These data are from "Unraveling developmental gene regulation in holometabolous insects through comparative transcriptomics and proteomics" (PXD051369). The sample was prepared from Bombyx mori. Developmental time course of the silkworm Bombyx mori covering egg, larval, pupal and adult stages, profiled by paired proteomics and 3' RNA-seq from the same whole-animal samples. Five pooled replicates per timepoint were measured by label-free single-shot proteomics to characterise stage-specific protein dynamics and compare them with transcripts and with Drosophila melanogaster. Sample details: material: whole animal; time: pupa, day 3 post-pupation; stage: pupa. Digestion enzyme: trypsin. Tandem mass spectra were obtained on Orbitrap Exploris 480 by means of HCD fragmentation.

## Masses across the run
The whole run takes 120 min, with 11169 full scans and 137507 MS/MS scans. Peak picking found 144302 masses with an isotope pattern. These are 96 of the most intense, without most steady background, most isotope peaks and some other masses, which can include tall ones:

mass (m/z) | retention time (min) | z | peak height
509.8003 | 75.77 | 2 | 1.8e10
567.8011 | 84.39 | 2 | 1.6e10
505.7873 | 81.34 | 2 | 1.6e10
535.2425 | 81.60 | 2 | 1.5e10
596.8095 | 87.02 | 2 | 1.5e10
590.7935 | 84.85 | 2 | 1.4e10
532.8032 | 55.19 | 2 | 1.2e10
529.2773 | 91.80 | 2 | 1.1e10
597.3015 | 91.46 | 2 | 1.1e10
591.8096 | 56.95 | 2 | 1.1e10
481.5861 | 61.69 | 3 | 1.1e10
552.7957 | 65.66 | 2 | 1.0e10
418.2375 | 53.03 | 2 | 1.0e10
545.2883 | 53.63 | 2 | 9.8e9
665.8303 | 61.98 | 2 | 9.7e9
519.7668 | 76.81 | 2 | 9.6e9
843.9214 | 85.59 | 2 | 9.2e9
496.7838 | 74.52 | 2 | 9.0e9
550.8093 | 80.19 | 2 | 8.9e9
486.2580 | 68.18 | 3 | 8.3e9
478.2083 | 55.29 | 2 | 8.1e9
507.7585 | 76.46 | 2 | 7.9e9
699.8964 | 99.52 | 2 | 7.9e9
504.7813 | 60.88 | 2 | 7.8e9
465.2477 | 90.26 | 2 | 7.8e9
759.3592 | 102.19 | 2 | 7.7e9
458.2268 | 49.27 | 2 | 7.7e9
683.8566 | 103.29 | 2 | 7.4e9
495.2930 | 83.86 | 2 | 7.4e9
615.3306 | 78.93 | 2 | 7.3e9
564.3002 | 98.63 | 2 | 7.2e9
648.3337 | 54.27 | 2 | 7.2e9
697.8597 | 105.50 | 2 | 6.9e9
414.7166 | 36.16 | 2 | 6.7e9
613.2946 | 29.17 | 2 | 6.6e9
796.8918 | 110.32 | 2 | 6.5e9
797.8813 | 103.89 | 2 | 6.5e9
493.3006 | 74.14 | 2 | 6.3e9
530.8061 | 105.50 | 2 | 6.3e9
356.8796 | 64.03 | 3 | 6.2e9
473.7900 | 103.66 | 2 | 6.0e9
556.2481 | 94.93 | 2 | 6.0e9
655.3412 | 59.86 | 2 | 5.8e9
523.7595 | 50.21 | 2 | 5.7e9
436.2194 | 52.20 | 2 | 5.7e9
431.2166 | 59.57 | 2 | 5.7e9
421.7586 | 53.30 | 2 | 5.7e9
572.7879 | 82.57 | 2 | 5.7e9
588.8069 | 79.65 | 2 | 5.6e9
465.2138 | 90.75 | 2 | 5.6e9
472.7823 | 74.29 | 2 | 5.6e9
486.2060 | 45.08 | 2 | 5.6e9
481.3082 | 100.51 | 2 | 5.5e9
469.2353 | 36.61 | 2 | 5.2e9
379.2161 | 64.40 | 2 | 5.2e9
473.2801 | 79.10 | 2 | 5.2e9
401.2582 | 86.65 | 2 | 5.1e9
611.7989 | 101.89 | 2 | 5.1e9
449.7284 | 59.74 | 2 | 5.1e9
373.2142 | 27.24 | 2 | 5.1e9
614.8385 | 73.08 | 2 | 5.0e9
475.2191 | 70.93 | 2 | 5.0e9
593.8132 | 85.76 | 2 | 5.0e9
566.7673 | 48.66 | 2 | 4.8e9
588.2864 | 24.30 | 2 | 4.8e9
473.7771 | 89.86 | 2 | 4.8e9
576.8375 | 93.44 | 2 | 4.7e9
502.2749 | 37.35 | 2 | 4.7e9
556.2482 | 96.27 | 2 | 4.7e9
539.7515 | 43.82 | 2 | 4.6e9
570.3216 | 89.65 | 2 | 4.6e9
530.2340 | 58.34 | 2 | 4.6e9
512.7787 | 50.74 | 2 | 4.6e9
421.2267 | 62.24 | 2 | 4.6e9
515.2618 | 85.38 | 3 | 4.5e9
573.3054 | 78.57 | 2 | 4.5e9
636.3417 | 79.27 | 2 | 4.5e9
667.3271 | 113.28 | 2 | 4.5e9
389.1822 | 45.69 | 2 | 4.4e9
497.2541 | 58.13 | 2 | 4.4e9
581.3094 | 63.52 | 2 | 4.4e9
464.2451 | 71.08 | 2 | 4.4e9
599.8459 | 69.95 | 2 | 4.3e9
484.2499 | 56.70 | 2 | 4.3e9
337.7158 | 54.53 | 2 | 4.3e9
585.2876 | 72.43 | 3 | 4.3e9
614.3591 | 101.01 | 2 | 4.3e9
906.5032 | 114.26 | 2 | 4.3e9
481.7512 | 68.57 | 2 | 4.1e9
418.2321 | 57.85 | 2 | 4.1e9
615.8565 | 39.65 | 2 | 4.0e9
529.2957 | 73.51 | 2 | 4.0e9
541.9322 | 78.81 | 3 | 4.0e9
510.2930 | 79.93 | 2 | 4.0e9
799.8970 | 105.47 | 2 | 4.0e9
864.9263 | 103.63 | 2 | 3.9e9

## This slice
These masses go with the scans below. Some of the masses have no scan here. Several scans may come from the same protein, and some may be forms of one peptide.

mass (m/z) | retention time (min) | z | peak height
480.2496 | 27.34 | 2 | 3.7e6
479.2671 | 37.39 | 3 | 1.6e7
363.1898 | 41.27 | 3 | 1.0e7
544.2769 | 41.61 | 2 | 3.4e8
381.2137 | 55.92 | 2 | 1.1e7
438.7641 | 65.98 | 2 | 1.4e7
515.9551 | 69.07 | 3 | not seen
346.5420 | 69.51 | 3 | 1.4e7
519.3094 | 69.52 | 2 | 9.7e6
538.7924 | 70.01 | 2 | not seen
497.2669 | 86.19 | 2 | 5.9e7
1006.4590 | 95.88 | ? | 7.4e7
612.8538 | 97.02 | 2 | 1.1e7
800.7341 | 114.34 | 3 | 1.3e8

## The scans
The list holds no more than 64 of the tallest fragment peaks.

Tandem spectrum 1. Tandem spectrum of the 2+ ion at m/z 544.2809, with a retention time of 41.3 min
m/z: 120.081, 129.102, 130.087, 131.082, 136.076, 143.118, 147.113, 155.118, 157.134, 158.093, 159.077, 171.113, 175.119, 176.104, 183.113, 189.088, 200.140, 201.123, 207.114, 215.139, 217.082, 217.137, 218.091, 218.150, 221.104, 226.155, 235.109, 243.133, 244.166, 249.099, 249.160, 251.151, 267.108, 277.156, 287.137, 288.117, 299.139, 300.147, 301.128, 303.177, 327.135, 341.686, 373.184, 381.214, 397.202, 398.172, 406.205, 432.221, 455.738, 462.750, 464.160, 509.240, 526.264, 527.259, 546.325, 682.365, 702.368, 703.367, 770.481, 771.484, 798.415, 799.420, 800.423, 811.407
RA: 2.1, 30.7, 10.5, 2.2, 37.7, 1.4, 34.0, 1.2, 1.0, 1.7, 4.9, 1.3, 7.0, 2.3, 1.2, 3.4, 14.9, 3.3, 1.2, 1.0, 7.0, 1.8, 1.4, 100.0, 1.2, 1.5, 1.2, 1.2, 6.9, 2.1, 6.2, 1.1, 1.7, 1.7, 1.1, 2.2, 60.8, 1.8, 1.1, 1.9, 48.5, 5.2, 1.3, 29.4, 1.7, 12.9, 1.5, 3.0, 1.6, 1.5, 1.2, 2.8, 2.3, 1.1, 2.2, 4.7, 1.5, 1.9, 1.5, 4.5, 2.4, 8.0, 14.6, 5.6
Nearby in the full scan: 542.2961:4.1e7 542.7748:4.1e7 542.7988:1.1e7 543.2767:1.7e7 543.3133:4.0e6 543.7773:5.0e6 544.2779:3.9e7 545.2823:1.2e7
Leading candidate: YLEHLEAGR, probability 0.99
Identified fragments:
mz,ion
136.076,Y immonium
158.093,y1-17
175.119,y1
249.160,a2
277.156,b2
303.177,y3
341.686,y6(2+)
397.202,y7-18(2+)
432.221,y4
462.750,y8(2+)
682.365,y6
811.407,y7

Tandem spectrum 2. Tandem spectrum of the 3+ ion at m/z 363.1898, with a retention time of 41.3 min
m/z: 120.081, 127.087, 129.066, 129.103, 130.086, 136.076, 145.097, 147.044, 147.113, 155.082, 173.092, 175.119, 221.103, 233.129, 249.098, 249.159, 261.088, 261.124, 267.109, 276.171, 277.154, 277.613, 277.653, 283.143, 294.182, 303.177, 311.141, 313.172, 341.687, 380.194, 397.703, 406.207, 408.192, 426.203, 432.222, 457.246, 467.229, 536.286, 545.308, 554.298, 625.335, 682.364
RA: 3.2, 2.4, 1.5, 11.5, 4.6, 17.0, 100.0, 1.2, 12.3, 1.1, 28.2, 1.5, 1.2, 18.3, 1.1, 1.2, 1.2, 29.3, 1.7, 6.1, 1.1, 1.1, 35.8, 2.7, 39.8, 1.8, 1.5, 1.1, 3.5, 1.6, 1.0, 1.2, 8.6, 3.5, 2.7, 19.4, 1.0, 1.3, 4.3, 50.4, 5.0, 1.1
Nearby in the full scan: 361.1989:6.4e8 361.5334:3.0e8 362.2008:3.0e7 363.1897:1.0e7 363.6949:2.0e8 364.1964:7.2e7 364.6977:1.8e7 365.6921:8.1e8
The same neutral mass as scan 1, at another charge and at about the same time. Recurring here: scan 1's b2, y1, y3, y4, y6 and y6(2+).
Leading candidate: YLEHLEAGR, probability 0.90
Identified fragments:
mz,ion
136.076,Y immonium
175.119,y1
249.159,a2
277.154,b2
303.177,y3
341.687,y6(2+)
406.207,y7(2+)
432.222,y4
545.308,y5
682.364,y6

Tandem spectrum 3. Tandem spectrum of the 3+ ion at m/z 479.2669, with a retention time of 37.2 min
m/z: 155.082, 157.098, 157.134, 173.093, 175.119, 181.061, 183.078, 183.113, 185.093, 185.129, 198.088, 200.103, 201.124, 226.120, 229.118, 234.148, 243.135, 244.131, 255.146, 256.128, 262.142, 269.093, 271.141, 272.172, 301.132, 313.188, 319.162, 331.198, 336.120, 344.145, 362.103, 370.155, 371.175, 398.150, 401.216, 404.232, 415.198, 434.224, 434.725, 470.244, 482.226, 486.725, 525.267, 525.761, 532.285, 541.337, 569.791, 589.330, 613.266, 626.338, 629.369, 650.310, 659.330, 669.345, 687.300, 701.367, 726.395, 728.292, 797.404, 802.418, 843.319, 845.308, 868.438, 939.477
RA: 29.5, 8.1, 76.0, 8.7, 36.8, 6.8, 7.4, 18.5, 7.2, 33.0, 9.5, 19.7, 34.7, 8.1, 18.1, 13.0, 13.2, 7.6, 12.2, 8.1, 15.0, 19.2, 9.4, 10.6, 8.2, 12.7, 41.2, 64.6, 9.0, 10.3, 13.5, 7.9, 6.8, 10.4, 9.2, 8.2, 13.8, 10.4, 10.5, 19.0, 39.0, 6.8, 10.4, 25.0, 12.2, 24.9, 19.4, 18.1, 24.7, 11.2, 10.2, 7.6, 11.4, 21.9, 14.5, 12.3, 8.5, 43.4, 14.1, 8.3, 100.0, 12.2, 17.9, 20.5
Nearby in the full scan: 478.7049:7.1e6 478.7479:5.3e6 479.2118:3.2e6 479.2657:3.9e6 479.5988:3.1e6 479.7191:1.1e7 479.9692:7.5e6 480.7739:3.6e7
Leading candidate: ALLAQAAQHQTQR, probability 0.90
Identified fragments:
mz,ion
157.134,a2
175.119,y1
185.129,b2
271.141,internal AQA
313.188,internal LAQ
434.725,y7(2+)
470.244,y8(2+)
525.267,y9-18(2+)
525.761,y9-17(2+)
532.285,y4
569.791,y10(2+)
626.338,y11(2+)
669.345,y5
797.404,y6
868.438,y7
939.477,y8
Probable co-eluting peptide: IDDMYGDK, 2+, precursor 478.71. Ions: b2 229.118, y2 262.142, y3 319.162, b3 344.145, y4 482.226, y5 613.266, y6 728.292, y7 843.319

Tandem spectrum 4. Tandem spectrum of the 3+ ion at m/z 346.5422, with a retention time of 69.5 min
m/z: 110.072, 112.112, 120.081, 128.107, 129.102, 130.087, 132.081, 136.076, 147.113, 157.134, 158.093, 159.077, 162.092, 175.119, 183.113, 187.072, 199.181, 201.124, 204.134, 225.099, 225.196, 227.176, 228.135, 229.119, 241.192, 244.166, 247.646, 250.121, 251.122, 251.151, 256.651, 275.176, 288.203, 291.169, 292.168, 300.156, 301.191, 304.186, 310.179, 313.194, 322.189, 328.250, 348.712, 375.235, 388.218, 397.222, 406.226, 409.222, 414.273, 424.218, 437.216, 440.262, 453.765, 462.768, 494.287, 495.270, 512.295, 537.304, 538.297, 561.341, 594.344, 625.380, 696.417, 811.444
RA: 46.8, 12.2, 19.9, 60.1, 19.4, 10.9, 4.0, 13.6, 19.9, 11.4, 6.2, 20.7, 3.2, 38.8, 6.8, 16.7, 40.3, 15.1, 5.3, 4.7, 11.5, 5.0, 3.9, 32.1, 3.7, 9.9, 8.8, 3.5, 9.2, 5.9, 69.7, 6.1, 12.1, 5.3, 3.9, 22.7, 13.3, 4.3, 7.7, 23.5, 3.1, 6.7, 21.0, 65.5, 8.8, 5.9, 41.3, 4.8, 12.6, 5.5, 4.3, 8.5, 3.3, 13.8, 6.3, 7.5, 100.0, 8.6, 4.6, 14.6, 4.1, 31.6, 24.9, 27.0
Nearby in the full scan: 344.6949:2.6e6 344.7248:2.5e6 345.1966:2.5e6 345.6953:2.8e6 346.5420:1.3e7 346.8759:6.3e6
Leading candidate: LLDALHSLR, probability 0.99
Identified fragments:
mz,ion
110.072,H immonium
158.093,y1-17
159.077,internal DA-28
175.119,y1
183.113,internal SL-18
187.072,internal DA
199.181,a2
201.124,internal SL
225.099,internal HS
227.176,b2
229.119,internal LD
247.646,y4-18(2+)
251.151,internal LH
256.651,y4(2+)
288.203,y2
300.156,internal LDA
304.186,y5-18(2+)
313.194,y5(2+)
322.189,internal ALH
348.712,y6(2+)
375.235,y3
397.222,y7-18(2+)
406.226,y7(2+)
409.222,internal ALHS
437.216,internal DALH
453.765,y8-18(2+)
462.768,y8(2+)
494.287,y4-18
495.270,y4-17
512.295,y4
625.380,y5
696.417,y6
811.444,y7

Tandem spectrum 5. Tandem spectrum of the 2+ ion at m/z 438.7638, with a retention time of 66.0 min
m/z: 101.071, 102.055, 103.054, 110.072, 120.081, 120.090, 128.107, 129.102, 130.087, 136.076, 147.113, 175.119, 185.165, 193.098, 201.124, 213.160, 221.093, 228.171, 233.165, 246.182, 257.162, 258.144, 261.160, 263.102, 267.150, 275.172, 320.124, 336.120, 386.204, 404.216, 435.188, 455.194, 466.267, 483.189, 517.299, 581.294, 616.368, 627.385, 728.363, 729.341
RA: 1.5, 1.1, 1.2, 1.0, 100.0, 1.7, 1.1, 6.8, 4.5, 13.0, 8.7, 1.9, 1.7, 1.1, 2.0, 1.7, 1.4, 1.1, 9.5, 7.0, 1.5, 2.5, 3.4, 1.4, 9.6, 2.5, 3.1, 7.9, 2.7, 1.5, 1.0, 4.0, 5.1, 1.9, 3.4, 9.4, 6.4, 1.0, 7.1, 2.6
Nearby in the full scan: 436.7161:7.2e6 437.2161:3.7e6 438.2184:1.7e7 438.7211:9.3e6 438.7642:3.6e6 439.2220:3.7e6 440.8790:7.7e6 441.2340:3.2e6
Leading candidate: FLVLEQK, probability 0.90
Identified fragments:
mz,ion
101.071,Q immonium
102.055,E immonium
120.081,F immonium
129.102,y1-18
130.087,y1-17
147.113,y1
185.165,internal LV-28
213.160,internal LV
233.165,a2
257.162,y2-18
258.144,y2-17
261.160,b2
275.172,y2
386.204,y3-18
404.216,y3
517.299,y4
616.368,y5

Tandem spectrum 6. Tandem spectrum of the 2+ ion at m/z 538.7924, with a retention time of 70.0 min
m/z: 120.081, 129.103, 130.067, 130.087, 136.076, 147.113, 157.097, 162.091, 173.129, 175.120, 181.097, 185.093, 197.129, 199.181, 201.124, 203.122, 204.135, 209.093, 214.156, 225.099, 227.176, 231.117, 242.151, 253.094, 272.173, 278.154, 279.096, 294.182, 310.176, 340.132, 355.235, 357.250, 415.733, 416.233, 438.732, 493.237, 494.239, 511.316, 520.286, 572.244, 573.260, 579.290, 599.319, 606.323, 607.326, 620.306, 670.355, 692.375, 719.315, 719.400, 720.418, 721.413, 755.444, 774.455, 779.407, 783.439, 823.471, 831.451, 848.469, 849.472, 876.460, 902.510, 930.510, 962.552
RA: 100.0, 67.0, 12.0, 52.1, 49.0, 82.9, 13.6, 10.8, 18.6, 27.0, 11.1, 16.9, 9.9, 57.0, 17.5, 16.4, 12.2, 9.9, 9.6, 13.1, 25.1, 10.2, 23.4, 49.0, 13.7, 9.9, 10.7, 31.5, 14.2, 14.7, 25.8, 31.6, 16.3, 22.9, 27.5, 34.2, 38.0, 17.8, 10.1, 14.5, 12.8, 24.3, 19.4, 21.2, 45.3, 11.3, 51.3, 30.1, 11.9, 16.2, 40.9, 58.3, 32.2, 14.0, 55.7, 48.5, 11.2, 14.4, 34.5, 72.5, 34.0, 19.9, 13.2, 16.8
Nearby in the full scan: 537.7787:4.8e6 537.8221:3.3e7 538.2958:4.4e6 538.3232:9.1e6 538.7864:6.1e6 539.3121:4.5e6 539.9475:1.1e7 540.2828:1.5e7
Leading candidate: LSPSLFQER, probability 0.85
Identified fragments:
mz,ion
120.081,F immonium
173.129,a2
175.120,y1
201.124,b2
438.732,y7(2+)
579.290,y4
692.375,y5
779.407,y6
876.460,y7

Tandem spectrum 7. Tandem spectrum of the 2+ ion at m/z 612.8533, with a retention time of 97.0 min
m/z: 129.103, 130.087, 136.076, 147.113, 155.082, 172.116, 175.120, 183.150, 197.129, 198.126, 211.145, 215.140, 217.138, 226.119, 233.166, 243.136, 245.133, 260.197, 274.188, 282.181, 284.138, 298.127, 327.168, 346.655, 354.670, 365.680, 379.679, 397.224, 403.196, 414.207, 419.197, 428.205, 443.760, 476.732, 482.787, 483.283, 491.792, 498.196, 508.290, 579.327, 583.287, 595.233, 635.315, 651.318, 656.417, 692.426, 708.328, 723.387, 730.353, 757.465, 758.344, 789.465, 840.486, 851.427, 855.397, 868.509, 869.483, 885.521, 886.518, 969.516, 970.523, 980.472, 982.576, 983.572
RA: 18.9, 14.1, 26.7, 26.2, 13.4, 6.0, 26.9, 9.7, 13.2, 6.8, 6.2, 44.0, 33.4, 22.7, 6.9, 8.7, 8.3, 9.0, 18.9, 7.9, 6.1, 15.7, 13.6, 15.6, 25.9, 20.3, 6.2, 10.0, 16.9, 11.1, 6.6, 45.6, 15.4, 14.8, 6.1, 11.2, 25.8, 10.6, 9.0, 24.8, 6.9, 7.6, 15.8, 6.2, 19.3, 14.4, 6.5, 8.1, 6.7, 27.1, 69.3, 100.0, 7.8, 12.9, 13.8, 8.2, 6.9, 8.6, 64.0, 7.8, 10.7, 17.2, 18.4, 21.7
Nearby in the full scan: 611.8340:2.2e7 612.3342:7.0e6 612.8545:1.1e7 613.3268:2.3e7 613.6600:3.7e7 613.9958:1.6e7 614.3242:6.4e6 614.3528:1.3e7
Leading candidate: ELPQTPWLIK, probability 0.99
Identified fragments:
mz,ion
129.103,y1-18
130.087,y1-17
147.113,y1
215.140,a2
243.136,b2
260.197,y2
327.168,internal PQT
397.224,internal PWL
482.787,y8-18(2+)
483.283,y8-17(2+)
491.792,y8(2+)
656.417,y5
723.387,internal PQTPWL
757.465,y6
885.521,y7
982.576,y8
983.572,y8 13C

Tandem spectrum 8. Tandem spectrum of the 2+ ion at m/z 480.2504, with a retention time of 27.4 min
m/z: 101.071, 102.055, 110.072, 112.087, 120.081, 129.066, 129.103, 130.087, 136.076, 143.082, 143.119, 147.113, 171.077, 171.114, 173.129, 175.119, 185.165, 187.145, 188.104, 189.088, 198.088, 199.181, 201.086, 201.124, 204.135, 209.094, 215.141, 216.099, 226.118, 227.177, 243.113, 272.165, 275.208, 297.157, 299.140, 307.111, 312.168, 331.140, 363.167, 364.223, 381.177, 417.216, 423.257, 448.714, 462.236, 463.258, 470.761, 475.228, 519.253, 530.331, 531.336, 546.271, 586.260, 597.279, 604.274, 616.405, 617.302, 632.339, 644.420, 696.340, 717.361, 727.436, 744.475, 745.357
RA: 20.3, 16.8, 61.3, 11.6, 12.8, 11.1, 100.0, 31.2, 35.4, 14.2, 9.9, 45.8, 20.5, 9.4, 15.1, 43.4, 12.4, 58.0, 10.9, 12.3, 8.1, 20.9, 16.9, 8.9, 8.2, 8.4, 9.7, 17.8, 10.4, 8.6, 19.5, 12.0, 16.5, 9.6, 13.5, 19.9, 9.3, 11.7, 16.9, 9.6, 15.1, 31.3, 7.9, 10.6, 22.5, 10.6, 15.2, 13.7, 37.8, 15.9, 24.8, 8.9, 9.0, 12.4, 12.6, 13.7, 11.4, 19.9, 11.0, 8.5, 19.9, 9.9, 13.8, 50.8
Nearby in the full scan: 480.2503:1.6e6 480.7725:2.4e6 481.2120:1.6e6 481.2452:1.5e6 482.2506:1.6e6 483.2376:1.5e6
Leading candidate: TLGAAEGGAGR, probability 0.99
Identified fragments:
mz,ion
102.055,E immonium
112.087,R-17 immonium
175.119,y1
187.145,a2
215.141,b2
272.165,b3
417.216,y5
546.271,y6
617.302,y7
745.357,y9

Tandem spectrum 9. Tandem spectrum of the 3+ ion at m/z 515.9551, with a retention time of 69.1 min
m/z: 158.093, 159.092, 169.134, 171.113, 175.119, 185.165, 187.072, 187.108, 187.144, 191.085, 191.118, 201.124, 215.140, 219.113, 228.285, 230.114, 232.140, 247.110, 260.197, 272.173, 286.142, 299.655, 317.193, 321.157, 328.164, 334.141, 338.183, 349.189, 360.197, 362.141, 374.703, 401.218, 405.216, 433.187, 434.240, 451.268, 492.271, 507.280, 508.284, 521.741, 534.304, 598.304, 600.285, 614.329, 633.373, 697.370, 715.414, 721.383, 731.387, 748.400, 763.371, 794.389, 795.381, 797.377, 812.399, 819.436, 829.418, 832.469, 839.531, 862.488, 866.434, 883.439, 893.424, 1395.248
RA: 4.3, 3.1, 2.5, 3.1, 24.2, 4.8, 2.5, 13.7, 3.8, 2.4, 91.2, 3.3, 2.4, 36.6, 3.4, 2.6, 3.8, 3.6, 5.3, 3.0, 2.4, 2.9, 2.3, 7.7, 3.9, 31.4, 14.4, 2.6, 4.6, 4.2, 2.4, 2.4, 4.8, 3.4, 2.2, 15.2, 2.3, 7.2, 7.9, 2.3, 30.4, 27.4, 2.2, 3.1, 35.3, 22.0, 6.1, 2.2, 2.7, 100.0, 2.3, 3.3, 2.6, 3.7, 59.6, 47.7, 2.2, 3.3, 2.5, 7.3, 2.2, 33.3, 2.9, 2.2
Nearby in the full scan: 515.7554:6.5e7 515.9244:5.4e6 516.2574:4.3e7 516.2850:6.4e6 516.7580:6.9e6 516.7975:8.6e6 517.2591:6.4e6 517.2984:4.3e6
Leading candidate: unknown
A peptide near this m/z would explain some peaks: FADVM[Oxidation]IYR, 2+, precursor 515.75. Ions: y1 175.119, b2 219.113, b3 334.141, y2 338.183, y3 451.268, y4 598.304, y5 697.370, y6 812.399, y7 883.439

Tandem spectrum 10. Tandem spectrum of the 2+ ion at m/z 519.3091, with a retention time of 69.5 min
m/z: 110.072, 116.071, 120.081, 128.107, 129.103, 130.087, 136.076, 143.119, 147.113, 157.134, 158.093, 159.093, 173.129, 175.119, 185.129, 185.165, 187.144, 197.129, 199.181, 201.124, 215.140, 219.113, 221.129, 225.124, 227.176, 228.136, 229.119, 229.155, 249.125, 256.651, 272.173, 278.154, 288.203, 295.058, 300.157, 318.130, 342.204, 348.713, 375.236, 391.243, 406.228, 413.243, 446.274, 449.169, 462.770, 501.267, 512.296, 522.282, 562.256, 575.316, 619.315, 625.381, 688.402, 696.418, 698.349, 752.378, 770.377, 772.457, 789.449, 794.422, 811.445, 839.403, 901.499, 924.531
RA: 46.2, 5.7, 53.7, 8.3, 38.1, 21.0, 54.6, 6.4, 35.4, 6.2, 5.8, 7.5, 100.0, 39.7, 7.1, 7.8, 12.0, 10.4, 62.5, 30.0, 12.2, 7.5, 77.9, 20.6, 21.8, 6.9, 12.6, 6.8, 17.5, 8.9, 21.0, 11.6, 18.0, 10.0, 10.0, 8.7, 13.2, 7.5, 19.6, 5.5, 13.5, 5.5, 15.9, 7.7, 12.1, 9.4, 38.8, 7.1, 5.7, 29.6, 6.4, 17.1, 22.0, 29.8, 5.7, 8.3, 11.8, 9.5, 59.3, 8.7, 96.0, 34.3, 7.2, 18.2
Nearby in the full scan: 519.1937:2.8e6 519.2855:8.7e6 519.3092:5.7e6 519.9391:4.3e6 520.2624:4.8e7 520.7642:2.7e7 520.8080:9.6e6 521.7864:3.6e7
Same neutral mass as scan 4, at another charge and at about the same time. The peaks in common include scan 4's y4, y4(2+), y5, y6, y6(2+), y7, y7(2+) and y8(2+).
Leading candidate: LLDALHSLR, probability 0.99
Identified fragments:
mz,ion
110.072,H immonium
158.093,y1-17
175.119,y1
199.181,a2
227.176,b2
256.651,y4(2+)
288.203,y2
300.157,internal LDA
342.204,b3
348.713,y6(2+)
375.236,y3
406.228,y7(2+)
413.243,b4
462.770,y8(2+)
512.296,y4
625.381,y5
696.418,y6
794.422,y7-17
811.445,y7
924.531,y8
Probable co-eluting peptide: TFTLEATVR, 2+, precursor 519.28. Ions: b2 249.125, y4 446.274, y5 575.316, y6 688.402, y7 789.449

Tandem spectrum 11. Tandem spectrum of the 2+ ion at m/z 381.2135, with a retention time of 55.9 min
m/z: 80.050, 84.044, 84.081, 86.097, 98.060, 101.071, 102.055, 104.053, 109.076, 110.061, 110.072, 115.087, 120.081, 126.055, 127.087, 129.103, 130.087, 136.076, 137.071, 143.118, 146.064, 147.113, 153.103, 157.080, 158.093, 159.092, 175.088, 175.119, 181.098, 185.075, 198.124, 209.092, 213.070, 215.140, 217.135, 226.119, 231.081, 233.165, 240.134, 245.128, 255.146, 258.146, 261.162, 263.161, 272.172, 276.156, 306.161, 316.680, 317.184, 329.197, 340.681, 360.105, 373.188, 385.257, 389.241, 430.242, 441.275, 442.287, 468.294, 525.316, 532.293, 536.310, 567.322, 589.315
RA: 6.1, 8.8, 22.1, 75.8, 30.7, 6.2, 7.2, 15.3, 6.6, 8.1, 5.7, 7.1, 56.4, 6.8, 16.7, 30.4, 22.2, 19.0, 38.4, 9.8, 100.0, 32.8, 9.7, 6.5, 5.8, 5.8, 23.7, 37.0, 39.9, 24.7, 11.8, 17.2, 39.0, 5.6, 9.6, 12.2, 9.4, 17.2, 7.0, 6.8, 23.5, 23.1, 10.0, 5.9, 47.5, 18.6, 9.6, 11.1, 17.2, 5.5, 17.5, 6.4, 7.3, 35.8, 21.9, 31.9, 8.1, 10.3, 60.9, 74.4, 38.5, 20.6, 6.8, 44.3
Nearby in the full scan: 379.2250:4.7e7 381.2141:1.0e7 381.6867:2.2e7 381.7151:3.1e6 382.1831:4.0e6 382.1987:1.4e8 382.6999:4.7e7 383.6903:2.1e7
Leading candidate: none found

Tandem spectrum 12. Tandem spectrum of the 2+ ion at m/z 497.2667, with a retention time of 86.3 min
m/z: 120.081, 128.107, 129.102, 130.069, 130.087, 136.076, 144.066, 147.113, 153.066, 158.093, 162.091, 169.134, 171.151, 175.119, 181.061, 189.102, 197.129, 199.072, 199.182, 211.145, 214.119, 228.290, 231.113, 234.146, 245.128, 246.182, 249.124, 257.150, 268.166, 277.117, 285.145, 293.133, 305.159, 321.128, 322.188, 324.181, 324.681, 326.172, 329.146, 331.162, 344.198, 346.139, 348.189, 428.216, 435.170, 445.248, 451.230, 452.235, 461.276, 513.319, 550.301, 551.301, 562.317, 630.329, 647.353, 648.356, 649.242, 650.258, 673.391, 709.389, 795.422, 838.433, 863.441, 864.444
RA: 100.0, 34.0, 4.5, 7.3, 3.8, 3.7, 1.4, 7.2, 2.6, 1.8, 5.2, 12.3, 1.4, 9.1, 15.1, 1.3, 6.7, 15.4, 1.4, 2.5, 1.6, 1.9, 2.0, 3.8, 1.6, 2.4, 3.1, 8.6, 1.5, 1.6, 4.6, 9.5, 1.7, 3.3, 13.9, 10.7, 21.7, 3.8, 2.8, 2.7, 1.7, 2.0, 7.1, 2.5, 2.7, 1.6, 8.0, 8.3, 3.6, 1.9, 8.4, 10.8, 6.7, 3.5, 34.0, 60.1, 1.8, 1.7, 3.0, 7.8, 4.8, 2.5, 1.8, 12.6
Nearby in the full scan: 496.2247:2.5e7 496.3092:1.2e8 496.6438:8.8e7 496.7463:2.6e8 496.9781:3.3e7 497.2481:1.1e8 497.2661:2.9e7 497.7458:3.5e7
Leading candidate: unassigned

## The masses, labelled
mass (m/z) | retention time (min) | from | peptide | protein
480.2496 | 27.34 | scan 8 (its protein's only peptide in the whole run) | TLGAAEGGAGR | Rho-GAP domain-containing protein (A0A8R2M419) (rests on one peptide)
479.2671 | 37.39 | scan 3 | ALLAQAAQHQTQR | CTLH domain-containing protein (A0A8R2QW85)
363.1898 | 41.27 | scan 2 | YLEHLEAGR | CTLH domain-containing protein (A0A8R2QW85)
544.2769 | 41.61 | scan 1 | YLEHLEAGR | CTLH domain-containing protein (A0A8R2QW85)
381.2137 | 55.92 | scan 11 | no label | -
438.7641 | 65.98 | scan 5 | FLVLEQK | CTLH domain-containing protein (A0A8R2QW85)
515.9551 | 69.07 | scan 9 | no label | -
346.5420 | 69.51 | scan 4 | LLDALHSLR | CTLH domain-containing protein (A0A8R2QW85)
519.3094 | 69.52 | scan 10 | LLDALHSLR | CTLH domain-containing protein (A0A8R2QW85)
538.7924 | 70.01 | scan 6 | LSPSLFQER | tRNA pseudouridine(55) synthase (A0A8R2DNM6)
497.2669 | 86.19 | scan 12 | no label | -
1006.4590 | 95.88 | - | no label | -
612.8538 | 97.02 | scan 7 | ELPQTPWLIK | tRNA pseudouridine(55) synthase (A0A8R2DNM6)
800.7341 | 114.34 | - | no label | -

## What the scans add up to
- Scans 1, 2, 3, 4, 5 and 10: 4 peptides of CTLH domain-containing protein (A0A8R2QW85). These scans cover residues 110-134 and 200-212 of its 548 residues.
- Scans 6 and 7: 2 peptides of tRNA pseudouridine(55) synthase (A0A8R2DNM6). These scans cover residues 207-215 and 283-292 of its 539 residues.